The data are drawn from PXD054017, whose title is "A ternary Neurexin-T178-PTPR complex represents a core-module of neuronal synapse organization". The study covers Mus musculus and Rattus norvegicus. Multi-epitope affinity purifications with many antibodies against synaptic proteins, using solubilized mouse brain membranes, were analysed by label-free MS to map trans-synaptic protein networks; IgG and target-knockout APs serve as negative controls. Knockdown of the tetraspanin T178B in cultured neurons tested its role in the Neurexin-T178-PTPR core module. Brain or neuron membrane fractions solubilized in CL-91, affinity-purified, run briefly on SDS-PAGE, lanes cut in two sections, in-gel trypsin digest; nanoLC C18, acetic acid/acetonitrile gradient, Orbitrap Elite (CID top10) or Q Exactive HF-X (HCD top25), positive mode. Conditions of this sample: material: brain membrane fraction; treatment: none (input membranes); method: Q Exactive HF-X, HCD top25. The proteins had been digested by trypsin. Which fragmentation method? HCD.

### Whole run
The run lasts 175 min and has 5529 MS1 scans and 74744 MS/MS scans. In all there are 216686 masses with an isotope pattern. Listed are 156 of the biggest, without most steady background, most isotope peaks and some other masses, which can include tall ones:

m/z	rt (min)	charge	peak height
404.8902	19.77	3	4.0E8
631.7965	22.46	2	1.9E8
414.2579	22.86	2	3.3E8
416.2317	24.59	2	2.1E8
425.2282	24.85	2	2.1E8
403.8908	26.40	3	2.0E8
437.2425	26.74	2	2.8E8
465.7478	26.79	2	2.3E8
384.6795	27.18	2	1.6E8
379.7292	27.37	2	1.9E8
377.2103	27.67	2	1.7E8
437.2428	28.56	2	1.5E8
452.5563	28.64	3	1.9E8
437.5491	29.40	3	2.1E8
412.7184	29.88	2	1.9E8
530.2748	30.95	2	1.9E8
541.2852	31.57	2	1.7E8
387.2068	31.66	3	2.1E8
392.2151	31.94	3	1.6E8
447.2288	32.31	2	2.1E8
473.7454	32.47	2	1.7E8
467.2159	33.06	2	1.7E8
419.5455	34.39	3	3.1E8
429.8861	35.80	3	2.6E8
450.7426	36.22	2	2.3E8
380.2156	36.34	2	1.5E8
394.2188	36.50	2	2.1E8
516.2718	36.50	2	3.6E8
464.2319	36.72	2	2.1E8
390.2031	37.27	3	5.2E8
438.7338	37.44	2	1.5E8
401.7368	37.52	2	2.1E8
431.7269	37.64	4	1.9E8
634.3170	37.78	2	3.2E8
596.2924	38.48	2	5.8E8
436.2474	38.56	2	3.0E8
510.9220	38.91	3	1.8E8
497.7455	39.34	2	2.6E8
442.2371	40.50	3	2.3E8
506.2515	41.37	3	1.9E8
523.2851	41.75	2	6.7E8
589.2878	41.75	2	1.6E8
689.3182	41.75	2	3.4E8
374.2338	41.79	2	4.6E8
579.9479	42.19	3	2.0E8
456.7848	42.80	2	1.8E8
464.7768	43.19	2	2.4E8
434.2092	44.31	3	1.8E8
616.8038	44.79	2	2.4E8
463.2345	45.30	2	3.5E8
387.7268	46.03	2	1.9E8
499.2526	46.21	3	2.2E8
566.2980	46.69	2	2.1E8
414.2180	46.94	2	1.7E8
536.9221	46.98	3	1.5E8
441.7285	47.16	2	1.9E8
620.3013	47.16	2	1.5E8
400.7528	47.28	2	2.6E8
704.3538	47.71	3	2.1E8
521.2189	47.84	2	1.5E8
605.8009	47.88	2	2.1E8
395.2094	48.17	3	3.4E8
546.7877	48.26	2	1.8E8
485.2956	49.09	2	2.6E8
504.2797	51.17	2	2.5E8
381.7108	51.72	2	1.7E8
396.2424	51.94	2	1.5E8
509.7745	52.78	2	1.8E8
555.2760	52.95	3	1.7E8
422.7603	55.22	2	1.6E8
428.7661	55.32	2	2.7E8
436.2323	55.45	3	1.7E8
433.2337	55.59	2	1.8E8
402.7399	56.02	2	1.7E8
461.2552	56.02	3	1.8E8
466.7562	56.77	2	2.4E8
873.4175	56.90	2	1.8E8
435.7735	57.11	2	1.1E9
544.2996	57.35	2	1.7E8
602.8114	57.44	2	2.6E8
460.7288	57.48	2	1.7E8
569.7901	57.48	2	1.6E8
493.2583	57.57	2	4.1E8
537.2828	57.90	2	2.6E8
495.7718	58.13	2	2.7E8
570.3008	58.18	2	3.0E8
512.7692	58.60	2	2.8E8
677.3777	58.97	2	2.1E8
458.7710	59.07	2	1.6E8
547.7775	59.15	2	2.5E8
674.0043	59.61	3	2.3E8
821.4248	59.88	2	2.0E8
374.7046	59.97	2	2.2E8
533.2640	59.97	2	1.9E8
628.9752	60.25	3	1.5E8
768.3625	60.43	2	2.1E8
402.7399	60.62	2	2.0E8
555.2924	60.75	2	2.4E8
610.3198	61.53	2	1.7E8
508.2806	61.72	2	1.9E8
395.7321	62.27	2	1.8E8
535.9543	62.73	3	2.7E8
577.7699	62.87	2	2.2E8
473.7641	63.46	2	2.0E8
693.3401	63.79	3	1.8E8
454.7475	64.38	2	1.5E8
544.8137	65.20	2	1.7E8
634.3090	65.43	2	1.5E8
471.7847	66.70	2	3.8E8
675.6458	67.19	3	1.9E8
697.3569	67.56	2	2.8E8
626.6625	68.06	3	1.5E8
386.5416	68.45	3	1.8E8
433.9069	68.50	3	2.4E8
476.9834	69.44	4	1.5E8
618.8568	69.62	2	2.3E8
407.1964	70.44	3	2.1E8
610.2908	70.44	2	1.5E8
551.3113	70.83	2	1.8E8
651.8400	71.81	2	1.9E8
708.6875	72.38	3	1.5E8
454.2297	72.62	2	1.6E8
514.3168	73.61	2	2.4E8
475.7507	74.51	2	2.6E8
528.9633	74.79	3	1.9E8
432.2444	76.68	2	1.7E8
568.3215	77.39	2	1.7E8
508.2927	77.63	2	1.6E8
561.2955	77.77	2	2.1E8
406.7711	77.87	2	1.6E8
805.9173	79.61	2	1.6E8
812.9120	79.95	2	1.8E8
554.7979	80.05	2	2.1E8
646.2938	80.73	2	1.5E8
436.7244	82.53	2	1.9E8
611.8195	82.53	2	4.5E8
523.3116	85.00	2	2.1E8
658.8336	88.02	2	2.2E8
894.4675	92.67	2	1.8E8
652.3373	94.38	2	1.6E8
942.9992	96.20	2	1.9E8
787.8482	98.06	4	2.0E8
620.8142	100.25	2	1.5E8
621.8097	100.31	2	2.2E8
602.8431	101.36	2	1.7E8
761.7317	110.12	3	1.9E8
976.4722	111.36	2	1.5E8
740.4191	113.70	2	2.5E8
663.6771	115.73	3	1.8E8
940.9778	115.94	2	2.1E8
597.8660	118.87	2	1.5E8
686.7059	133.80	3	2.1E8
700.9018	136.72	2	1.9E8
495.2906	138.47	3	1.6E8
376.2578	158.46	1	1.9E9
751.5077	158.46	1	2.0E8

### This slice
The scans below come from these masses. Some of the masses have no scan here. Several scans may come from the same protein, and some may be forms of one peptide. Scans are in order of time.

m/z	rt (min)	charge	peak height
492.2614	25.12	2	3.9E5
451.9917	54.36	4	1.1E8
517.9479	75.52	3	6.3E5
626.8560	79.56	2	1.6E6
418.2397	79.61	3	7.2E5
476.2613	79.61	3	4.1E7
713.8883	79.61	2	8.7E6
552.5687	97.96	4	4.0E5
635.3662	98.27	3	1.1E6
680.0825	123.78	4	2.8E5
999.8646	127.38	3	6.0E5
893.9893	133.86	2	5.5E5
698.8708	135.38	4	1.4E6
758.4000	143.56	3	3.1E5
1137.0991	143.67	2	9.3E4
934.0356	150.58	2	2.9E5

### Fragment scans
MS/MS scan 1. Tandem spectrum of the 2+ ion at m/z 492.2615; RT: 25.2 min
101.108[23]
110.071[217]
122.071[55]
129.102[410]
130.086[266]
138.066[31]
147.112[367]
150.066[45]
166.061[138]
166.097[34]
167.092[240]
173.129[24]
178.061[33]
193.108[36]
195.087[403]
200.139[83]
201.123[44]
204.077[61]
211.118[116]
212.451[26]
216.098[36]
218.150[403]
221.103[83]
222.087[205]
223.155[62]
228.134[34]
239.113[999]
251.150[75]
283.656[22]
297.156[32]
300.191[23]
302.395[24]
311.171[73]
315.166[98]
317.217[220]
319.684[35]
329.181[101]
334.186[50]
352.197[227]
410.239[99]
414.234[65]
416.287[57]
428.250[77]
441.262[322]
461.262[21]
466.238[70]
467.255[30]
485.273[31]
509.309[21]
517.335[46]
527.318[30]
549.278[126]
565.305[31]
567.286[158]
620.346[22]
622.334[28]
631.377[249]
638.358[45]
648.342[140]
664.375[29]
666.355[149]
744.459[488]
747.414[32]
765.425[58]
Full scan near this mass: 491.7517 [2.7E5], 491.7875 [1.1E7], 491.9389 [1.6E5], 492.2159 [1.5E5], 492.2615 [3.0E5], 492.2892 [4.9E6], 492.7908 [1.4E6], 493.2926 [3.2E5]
Best hit: THIDTVINA, low; alternatively PTFSFSVAK, very low
Another sequence also explains some of the peaks.
Annotation under the best match: b_2 +TH = 239.113, b_3 +I = 352.197, b_6²⁺ +DTV = 334.186, b_2-H2O = 221.103, a_2 = 211.118, int. TVIN = 428.250, imm(H) = 110.071

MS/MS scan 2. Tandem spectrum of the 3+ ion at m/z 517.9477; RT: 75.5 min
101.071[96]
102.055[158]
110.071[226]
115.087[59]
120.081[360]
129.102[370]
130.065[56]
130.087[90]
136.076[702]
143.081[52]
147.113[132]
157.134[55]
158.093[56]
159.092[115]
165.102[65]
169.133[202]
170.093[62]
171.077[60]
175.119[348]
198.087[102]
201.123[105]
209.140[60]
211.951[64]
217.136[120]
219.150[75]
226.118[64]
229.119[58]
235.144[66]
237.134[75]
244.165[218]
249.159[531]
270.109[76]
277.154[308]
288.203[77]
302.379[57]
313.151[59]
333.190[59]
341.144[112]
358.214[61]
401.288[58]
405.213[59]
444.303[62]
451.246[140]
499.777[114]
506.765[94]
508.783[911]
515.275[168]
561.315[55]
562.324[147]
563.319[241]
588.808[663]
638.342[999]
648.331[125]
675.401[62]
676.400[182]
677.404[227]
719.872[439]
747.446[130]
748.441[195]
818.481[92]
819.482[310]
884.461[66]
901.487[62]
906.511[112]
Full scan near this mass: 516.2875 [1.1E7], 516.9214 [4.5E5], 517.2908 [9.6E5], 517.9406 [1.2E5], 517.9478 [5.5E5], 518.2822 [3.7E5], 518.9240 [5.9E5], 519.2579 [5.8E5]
Best hit: IYVFQGEAAEIRR, very high
Annotation: y_1 +R = 175.119, y_3 +IR = 444.303, y_6²⁺ +AAE = 358.214, y_8 +GE = 901.487, y_8²⁺ = 451.246, y_9²⁺ +Q = 515.275, y_10²⁺ +F = 588.808, y_11²⁺ +V = 638.342, y_12²⁺ +Y = 719.872, b_2 +IY = 277.154, y_1-NH3 = 158.093, y_8-NH3 = 884.461, y_9-NH3²⁺ = 506.765, a_2 = 249.159, int. AA-CO = 115.087, int. AA = 143.081, imm(Q) = 101.071, imm(E) = 102.055, imm(F) = 120.081, imm(Y) = 136.076

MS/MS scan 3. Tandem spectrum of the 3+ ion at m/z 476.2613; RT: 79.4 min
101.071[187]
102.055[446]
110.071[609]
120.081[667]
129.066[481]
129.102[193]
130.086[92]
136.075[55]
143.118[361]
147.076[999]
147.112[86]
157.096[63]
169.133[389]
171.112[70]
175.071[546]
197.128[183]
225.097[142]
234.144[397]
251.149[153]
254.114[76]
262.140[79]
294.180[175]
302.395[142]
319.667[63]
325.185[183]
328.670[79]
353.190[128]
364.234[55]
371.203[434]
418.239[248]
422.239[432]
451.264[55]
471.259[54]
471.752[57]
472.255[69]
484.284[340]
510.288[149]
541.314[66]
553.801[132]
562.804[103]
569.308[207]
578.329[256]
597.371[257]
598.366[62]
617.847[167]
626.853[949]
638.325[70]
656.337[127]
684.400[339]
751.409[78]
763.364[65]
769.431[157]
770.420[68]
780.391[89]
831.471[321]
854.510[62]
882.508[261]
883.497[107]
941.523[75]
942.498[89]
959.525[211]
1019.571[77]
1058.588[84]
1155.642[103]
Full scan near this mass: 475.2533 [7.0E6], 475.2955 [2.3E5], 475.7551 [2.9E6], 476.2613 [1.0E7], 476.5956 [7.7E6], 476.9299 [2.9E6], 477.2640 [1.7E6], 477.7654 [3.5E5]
Best hit: SSPPVQFSLLHSK, very high
Annotation: y_1 +K = 147.112, y_2 +S = 234.144, y_3 +H = 371.203, y_4 +L = 484.284, y_5 +L = 597.371, y_6 +S = 684.400, y_7 +F = 831.471, y_8 +Q = 959.525, y_9 +V = 1058.588, y_10 +P = 1155.642, y_10²⁺ = 578.329, y_11²⁺ +P = 626.853, y_11³⁺ = 418.239, b_2 +SS = 175.071, y_1-H2O = 129.102, y_1-NH3 = 130.086, y_3-H2O = 353.190, y_8-H2O = 941.523, y_8-NH3 = 942.498, y_8-H2O²⁺ = 471.259, y_8-NH3²⁺ = 471.752, y_11-H2O²⁺ = 617.847, b_3-H2O = 254.114, a_2 = 147.076, int. PV-CO = 169.133, int. PV = 197.128, int. HS = 225.097, int. LH = 251.149, int. PPV = 294.180, int. PVQ = 325.185, int. LLH = 364.234, int. PPVQ = 422.239, int. SLLH = 451.264, int. PVQF = 472.255, int. PPVQF = 569.308, int. PPVQFS = 656.337, imm(Q) = 101.071, imm(H) = 110.071, imm(F) = 120.081, y_5 iso1 = 598.366

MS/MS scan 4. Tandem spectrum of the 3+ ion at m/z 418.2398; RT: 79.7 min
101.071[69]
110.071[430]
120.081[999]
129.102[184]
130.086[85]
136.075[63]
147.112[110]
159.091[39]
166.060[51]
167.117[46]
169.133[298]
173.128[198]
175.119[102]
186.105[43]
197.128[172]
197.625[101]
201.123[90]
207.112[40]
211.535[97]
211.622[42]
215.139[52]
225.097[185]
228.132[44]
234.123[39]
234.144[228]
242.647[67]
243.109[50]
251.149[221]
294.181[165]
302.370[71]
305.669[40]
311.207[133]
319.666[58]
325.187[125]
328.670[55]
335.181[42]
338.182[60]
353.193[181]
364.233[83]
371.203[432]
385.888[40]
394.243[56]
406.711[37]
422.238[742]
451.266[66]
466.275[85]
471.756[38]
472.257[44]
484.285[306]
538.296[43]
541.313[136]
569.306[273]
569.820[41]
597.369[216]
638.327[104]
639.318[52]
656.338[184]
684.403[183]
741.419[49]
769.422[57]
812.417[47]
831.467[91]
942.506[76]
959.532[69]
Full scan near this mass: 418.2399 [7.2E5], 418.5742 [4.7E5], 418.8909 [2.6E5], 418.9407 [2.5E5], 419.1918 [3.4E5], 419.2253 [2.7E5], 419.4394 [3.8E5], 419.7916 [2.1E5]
Against scan 3, this peptide measures about 174.06 Da lighter. The two peak together, so the shorter may have broken off the longer in the ion source. The peaks in common include scan 3's y_1, y_2, y_3, y_4, y_5, y_6, y_7 and y_8.
Best hit: PPVQFSLLHSK, very high
Annotation: y_1 +K = 147.112, y_2 +S = 234.144, y_3 +H = 371.203, y_3²⁺ = 186.105, y_4 +L = 484.285, y_4²⁺ = 242.647, y_5 +L = 597.369, y_6 +S = 684.403, y_7 +F = 831.467, y_8 +Q = 959.532, y_10³⁺ +PV = 385.888, b_3 +PPV = 294.181, b_4 +Q = 422.238, b_5 +F = 569.306, b_6 +S = 656.338, b_7 +L = 769.422, y_1-H2O = 129.102, y_1-NH3 = 130.086, y_3-H2O = 353.193, y_4-H2O = 466.275, y_8-NH3 = 942.506, y_8-NH3²⁺ = 471.756, y_10-NH3²⁺ = 569.820, b_6-H2O = 638.327, b_6-NH3 = 639.318, a_2 = 167.117, a_4 = 394.243, a_5 = 541.313, a_7 = 741.419, int. PV-CO = 169.133, int. SL-CO = 173.128, int. PV = 197.128, int. SL = 201.123, int. HS = 225.097, int. VQ = 228.132, int. LH = 251.149, int. PVQ = 325.187, int. LHS = 338.182, int. LLH = 364.233, int. SLLH = 451.266, int. PVQF = 472.257, imm(Q) = 101.071, imm(H) = 110.071, imm(F) = 120.081

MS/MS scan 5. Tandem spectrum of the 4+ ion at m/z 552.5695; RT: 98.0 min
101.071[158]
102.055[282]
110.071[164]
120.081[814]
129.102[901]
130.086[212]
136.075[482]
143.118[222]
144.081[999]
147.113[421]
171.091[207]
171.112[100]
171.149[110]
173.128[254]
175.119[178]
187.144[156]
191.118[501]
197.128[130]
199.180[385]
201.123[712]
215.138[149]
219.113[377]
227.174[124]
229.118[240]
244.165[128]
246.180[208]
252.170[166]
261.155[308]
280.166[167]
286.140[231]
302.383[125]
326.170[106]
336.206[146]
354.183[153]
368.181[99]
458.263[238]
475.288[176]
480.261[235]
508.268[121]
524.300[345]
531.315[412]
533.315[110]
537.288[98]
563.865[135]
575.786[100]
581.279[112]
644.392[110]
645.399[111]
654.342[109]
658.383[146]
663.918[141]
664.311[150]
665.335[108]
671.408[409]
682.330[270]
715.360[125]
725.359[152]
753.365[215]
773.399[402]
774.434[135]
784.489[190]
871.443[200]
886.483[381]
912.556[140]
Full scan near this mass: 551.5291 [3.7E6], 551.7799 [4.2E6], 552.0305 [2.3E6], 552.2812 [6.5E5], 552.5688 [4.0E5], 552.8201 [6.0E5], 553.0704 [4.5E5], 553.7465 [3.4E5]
Best hit: FRYGGTAQSLTLKLPVTINK, very high
Annotation: y_1 +K = 147.113, y_2 +N = 261.155, y_4 +TI = 475.288, y_6 +PV = 671.408, y_6²⁺ = 336.206, y_7 +L = 784.489, y_10²⁺ +TLK = 563.865, y_12²⁺ +SL = 663.918, b_5 = 581.279, b_6 +T = 682.330, b_7 +A = 753.365, y_1-H2O = 129.102, y_1-NH3 = 130.086, y_4-NH3 = 458.263, b_2-NH3²⁺ = 144.081, b_6-H2O = 664.311, b_7-H2O²⁺ = 368.181, a_6 = 654.342, imm(Q) = 101.071, imm(F) = 120.081, imm(Y) = 136.075

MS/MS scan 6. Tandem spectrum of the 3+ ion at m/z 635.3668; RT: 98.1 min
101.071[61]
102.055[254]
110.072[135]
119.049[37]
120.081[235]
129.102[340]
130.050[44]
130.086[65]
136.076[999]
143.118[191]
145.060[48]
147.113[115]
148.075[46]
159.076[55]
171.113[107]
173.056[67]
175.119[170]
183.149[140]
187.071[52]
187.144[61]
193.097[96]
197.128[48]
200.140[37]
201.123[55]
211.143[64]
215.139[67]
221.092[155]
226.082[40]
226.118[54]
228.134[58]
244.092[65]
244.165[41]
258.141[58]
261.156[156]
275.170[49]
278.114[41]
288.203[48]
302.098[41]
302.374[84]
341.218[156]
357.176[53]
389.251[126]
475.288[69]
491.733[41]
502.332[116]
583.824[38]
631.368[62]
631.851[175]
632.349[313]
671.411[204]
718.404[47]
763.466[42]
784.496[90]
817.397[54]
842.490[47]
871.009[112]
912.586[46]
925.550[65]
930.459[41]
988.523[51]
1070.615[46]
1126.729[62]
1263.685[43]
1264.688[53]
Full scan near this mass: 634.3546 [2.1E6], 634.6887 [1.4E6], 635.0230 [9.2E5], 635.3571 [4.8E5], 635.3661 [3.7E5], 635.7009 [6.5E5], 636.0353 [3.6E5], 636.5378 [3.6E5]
Relative to scan 5, this peptide measures about 303.17 Da lighter. The peaks in common include scan 5's y_1, y_2, y_4, y_6 and y_7. Shifted by that mass: that scan's b_5 to 278.114 (b_3 here).
Best hit: YGGTAQSLTLKLPVTINK, very high
Annotation: y_1 +K = 147.113, y_2 +N = 261.156, y_4 +TI = 475.288, y_6 +PV = 671.411, y_7 +L = 784.496, y_8 +K = 912.586, y_10 +TL = 1126.729, y_14²⁺ = 763.466, y_16²⁺ +GT = 842.490, y_17²⁺ +G = 871.009, b_2 +YG = 221.092, b_3 +G = 278.114, y_1-H2O = 129.102, y_1-NH3 = 130.086, a_2 = 193.097, imm(Q) = 101.071, imm(Y) = 136.076

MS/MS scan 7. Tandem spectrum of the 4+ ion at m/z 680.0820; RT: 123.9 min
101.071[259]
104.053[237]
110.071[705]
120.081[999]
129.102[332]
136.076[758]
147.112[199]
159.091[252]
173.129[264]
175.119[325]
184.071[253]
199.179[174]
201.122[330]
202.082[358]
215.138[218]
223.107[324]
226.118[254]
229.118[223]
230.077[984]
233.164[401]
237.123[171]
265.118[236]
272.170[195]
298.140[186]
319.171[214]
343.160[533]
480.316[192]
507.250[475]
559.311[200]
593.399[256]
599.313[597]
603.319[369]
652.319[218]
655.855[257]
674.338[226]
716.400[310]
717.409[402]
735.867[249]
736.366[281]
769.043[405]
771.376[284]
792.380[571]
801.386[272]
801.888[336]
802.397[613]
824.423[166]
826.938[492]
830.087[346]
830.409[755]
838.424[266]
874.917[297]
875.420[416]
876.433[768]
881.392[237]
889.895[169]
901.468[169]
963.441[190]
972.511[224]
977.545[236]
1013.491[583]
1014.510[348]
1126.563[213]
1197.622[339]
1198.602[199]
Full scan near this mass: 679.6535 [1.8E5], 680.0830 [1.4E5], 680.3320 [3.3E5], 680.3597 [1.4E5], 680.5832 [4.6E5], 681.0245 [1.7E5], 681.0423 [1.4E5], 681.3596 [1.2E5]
Best hit: NDLASRNPTFMC(cam)LALHC(cam)IANVGSR, very high
Annotation: y_1 +R = 175.119, y_3 +GS = 319.171, y_6 +ANV = 603.319, y_7 +I = 716.400, y_8 +C(cam) = 876.433, y_9 +H = 1013.491, y_9²⁺ = 507.250, y_10 +L = 1126.563, y_11 +A = 1197.622, y_11²⁺ = 599.313, y_12²⁺ +L = 655.855, y_13²⁺ +C(cam) = 735.867, y_14²⁺ +M = 801.386, y_15²⁺ +F = 874.917, y_21³⁺ = 792.380, y_22³⁺ +L = 830.087, b_2 +ND = 230.077, b_3 +L = 343.160, b_7 = 771.376, a_2 = 202.082, int. DL-CO = 201.122, int. DL = 229.118, imm(M) = 104.053, imm(H) = 110.071, imm(F) = 120.081, y_13²⁺ iso1 = 736.366, y_14²⁺ iso1 = 801.888, y_14²⁺ iso2 = 802.397, y_22³⁺ iso1 = 830.409, y_15²⁺ iso1 = 875.420, y_9 iso1 = 1014.510

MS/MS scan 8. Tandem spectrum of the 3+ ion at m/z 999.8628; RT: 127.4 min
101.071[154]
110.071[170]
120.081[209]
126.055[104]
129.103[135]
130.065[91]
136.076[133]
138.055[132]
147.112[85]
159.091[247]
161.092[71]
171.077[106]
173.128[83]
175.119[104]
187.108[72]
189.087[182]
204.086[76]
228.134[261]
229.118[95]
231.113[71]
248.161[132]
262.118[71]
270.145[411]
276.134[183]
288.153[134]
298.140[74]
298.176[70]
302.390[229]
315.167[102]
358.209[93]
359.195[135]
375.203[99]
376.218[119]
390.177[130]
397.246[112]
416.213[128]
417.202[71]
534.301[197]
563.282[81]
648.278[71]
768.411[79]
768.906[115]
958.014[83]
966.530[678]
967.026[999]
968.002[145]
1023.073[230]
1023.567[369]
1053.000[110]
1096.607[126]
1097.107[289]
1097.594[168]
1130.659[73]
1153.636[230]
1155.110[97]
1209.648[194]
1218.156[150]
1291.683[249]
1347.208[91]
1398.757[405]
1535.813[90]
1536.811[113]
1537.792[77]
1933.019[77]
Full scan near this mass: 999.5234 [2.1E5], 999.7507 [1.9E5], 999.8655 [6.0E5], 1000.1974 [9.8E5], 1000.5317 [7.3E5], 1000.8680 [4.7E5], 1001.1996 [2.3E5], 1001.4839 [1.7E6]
Best hit: TSVQFQ(deam)NFLPTVVHPGDLQTQLAVQTK, low; alternatively TSVQFQN(deam)FLPTVVHPGDLQTQLAVQTK, very low
Localization is not certain.
Annotation under the best match: y_1 +K = 147.112, y_2 +T = 248.161, y_3 +Q = 376.218, y_13 = 1398.757, y_14 +H = 1535.813, y_14²⁺ = 768.411, y_18²⁺ = 966.530, y_19²⁺ +L = 1023.073, y_20²⁺ +F = 1096.607, y_21²⁺ +N = 1153.636, y_22²⁺ +Q(deam) = 1218.156, y_23²⁺ +F = 1291.683, b_2 +TS = 189.087, b_3 +V = 288.153, b_4 +Q = 416.213, b_5 +F = 563.282, y_1-H2O = 129.103, y_3-H2O = 358.209, y_3-NH3 = 359.195, y_18-NH3²⁺ = 958.014, y_24-NH3²⁺ = 1347.208, b_2-H2O = 171.077, b_3-H2O = 270.145, a_2 = 161.092, int. SV = 187.108, int. VQ = 228.134, int. DL = 229.118, int. NF = 262.118, int. QF = 276.134, int. PTV = 298.176, int. SVQ = 315.167, int. VQF = 375.203, int. PTVV = 397.246, int. PTVVH = 534.301, imm(Q) = 101.071, imm(H) = 110.071, imm(F) = 120.081, y_14²⁺ iso1 = 768.906, y_18²⁺ iso1 = 967.026, y_19²⁺ iso1 = 1023.567, y_20²⁺ iso1 = 1097.107, y_20²⁺ iso2 = 1097.594, y_14 iso1 = 1536.811, y_14 iso2 = 1537.792

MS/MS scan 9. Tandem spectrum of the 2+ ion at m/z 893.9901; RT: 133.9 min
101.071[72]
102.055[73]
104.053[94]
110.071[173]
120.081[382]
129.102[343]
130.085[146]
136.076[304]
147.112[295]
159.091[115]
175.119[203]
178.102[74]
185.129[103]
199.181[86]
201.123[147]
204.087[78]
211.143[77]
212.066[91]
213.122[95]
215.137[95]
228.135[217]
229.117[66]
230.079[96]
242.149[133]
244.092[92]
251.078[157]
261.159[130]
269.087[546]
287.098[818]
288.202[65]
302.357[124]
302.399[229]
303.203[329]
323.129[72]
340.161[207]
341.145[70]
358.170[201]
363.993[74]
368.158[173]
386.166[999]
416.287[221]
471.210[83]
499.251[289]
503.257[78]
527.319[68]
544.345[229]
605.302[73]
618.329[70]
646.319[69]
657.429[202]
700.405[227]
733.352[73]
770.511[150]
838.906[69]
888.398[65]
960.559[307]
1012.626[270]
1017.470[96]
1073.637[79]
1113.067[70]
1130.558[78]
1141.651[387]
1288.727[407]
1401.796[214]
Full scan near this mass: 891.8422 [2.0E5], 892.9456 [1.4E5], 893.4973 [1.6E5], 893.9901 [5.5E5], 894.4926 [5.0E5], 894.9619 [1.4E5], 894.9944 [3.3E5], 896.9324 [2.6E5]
Best hit: (fo)-NSGVLFENQLLQIGVK, moderate; alternatively NS(fo)GVLFENQLLQIGVK, very low
Localization is not certain.
Annotation under the best match: y_1 +K = 147.112, y_3 +GV = 303.203, y_4 +I = 416.287, y_5 +Q = 544.345, y_6 +L = 657.429, y_7 +L = 770.511, y_9 +NQ = 1012.626, y_10 +E = 1141.651, y_11 +F = 1288.727, y_12 +L = 1401.796, b_2 +(fo)-NS = 230.079, b_3 +G = 287.098, b_4 +V = 386.166, b_5 +L = 499.251, b_6 +F = 646.319, b_9 +ENQ = 1017.470, b_10 +L = 1130.558, y_1-H2O = 129.102, y_1-NH3 = 130.085, y_5-NH3 = 527.319, b_2-H2O = 212.066, b_3-H2O = 269.087, b_4-H2O = 368.158, a_4 = 358.170, a_6 = 618.329, int. QL = 242.149, int. EN = 244.092, int. LF = 261.159, imm(Q) = 101.071, imm(E) = 102.055, imm(F) = 120.081

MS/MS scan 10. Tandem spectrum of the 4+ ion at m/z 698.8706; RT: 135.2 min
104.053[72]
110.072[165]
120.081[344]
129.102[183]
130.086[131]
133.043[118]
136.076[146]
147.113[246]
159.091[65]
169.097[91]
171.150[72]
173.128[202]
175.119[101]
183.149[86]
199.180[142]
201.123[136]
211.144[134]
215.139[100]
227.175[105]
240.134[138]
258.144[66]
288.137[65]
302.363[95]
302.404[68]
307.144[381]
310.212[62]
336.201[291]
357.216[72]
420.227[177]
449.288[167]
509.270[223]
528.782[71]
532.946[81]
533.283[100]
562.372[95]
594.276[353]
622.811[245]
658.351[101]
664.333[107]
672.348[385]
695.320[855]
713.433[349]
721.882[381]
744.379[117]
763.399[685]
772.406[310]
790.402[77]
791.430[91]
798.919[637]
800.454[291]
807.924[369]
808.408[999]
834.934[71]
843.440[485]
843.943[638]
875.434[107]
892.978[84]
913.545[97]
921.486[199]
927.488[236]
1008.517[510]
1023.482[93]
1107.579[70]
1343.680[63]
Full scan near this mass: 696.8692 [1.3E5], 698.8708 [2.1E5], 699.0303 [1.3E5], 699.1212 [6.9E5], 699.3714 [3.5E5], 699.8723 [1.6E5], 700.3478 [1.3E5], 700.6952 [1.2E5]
Best hit: VVHLLNDQHMGVVTAAVSLITC(pam)LC(cam)K, high
Annotation: y_1 +K = 147.113, y_2 +C(cam) = 307.144, y_3 +L = 420.227, y_4 +C(pam) = 594.276, y_5 +T = 695.320, y_6 +I = 808.408, y_7 +L = 921.486, y_8 +S = 1008.517, y_9 +V = 1107.579, y_20³⁺ = 744.379, b_3 +VVH = 336.201, b_4 +L = 449.288, b_5 +L = 562.372, b_7 +ND = 791.430, b_9²⁺ +QH = 528.782, b_11²⁺ +MG = 622.811, b_12 +V = 1343.680, b_12²⁺ = 672.348, b_13²⁺ +V = 721.882, b_14²⁺ +T = 772.406, b_15²⁺ +A = 807.924, b_16²⁺ +A = 843.440, b_17²⁺ +V = 892.978, y_1-H2O = 129.102, y_1-NH3 = 130.086, y_6-H2O = 790.402, b_14-H2O²⁺ = 763.399, b_15-H2O²⁺ = 798.919, b_16-NH3²⁺ = 834.934, b_18-H2O²⁺ = 927.488, a_2 = 171.150, int. VT-CO = 173.128, int. LL-CO = 199.180, int. VT = 201.123, int. IT = 215.139, int. LL = 227.175, int. AVS-H2O = 240.134, int. AVS = 258.144, int. C(pam)L = 288.137, int. GVVT = 357.216, imm(M) = 104.053, imm(H) = 110.072, imm(C(cam)) = 133.043, b_16²⁺ iso1 = 843.943

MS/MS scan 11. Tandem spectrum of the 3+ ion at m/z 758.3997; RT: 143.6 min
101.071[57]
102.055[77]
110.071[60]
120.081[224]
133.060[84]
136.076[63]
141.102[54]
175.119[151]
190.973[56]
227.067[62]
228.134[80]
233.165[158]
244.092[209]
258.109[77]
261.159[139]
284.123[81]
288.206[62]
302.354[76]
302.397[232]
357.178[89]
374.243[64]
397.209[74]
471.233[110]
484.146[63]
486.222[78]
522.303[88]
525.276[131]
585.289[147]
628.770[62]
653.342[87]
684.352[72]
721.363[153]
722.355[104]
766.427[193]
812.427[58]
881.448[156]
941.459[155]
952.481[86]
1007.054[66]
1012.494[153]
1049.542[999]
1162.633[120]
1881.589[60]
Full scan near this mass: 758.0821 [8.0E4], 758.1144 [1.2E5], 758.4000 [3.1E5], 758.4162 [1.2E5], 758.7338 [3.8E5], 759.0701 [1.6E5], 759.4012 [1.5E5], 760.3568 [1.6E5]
Best hit: DQLEVVQEAVLPADIMFSLR, very high
Annotation: y_1 +R = 175.119, y_2 +L = 288.206, y_4 +FS = 522.303, y_5 +M = 653.342, y_6 +I = 766.427, y_7 +D = 881.448, y_8 +A = 952.481, y_9 +P = 1049.542, y_9²⁺ = 525.276, y_10 +L = 1162.633, b_2 +DQ = 244.092, b_3 +L = 357.178, b_4 +E = 486.222, b_5 +V = 585.289, b_6 +V = 684.352, b_7 +Q = 812.427, b_8 +E = 941.459, b_9 +A = 1012.494, y_18-NH3²⁺ = 1007.054, b_2-NH3 = 227.067, int. VQ = 228.134, int. QE = 258.109, int. PAD = 284.123, int. LPAD = 397.209, imm(Q) = 101.071, imm(E) = 102.055, imm(F) = 120.081

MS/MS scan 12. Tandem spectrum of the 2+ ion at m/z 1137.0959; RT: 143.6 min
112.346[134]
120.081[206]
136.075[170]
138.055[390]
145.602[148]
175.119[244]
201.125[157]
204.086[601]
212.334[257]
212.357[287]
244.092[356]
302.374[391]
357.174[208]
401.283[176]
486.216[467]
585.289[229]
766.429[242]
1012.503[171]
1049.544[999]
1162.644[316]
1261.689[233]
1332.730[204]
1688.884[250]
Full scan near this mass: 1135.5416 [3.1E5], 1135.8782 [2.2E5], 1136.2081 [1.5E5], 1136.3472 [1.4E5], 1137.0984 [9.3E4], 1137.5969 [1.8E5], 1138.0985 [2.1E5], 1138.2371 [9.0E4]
Same neutral mass as scan 11, at another charge and at about the same time. The peaks in common include that scan's b_3, b_4, b_5, b_9, y_1, y_6, y_9 and y_10.
Best hit: DQLEVVQEAVLPADIMFSLR, very high
Annotation: y_1 +R = 175.119, y_6 = 766.429, y_9 +PAD = 1049.544, y_10 +L = 1162.644, y_11 +V = 1261.689, y_12 +A = 1332.730, y_15 +VQE = 1688.884, b_2 +DQ = 244.092, b_3 +L = 357.174, b_4 +E = 486.216, b_5 +V = 585.289, b_9 = 1012.503, int. SL = 201.125, imm(F) = 120.081

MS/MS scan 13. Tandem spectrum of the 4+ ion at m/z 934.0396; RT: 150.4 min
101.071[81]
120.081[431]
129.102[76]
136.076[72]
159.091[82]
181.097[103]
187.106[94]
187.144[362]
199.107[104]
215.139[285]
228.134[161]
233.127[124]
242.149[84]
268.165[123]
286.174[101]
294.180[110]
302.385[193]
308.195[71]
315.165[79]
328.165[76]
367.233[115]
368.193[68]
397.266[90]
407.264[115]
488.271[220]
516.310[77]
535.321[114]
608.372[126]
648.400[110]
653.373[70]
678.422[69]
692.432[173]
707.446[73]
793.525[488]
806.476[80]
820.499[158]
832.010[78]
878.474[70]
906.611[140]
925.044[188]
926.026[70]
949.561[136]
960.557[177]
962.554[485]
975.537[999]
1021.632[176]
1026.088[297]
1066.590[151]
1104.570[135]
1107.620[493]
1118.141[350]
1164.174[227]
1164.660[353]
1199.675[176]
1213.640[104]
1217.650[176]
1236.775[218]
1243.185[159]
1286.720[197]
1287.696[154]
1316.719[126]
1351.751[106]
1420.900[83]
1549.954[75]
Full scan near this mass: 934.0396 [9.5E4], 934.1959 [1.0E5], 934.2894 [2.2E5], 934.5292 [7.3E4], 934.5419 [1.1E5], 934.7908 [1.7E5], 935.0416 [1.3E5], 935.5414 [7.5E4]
Best hit: TLAPPLVQITGPYFPTLPGLVLQVLEPPQHGALQK, high
Annotation: y_5 = 516.310, y_6 +H = 653.373, y_8 +PQ = 878.474, y_9 +P = 975.537, y_9²⁺ = 488.271, y_10 +E = 1104.570, y_11 +L = 1217.650, y_12 +V = 1316.719, y_18²⁺ = 962.554, y_21²⁺ +PTL = 1118.141, b_2 +TL = 215.139, b_3 +A = 286.174, b_7 = 692.432, b_8 +Q = 820.499, b_13 = 1351.751, y_1-H2O = 129.102, y_11-H2O = 1199.675, b_3-H2O = 268.165, a_2 = 187.144, int. PT-H2O = 181.097, int. PT = 199.107, int. VQ = 228.134, int. QI = 242.149, int. PPL = 308.195, int. PGLV = 367.233, int. PPLV = 407.264, int. PPLVQ = 535.321, int. PGLVLQ = 608.372, int. PPLVQI = 648.400, imm(Q) = 101.071, imm(F) = 120.081, imm(Y) = 136.076

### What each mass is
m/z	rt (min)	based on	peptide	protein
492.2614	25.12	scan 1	THIDTVINA (only a guess)	Ap2a1, if the peptide is right
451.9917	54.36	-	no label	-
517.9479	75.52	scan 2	IYVFQGEAAEIRR	Cspg4
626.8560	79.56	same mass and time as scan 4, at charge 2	PPVQFSLLHSK	Ap2a1
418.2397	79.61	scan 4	PPVQFSLLHSK	Ap2a1
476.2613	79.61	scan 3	SSPPVQFSLLHSK	Ap2a1
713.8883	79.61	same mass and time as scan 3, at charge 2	SSPPVQFSLLHSK	Ap2a1
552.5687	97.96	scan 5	FRYGGTAQSLTLKLPVTINK	Ap2a1
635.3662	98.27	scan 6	YGGTAQSLTLKLPVTINK	Ap2a1
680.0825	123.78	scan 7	NDLASRNPTFMC(cam)LALHC(cam)IANVGSR	Ap2a1
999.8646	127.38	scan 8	TSVQFQ(deam)NFLPTVVHPGDLQTQLAVQTK (site uncertain)	Ap2a1
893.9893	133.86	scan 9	(fo)-NSGVLFENQLLQIGVK (site uncertain)	Ap2a1
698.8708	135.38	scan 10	VVHLLNDQHMGVVTAAVSLITC(pam)LC(cam)K	Ap2a1
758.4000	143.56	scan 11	DQLEVVQEAVLPADIMFSLR	Cspg4
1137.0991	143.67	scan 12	DQLEVVQEAVLPADIMFSLR	Cspg4
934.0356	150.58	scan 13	TLAPPLVQITGPYFPTLPGLVLQVLEPPQHGALQK	Cspg4

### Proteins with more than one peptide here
- Scans 2, 11, 12 and 13: 3 peptides of Chondroitin sulfate proteoglycan 4 (Cspg4, Q8VHY0). These scans cover residues 1252-1284 and 1379-1413 of its 2327 residues.
- Scans 3, 4, 5, 6, 7, 8, 9 and 10: 8 peptides of AP-2 complex subunit alpha-1 (Ap2a1, P17426). These scans cover residues 118-141, 192-216, 517-529, 751-766, 784-810 and 844-863 of its 977 residues. Scan 1 may belong here too.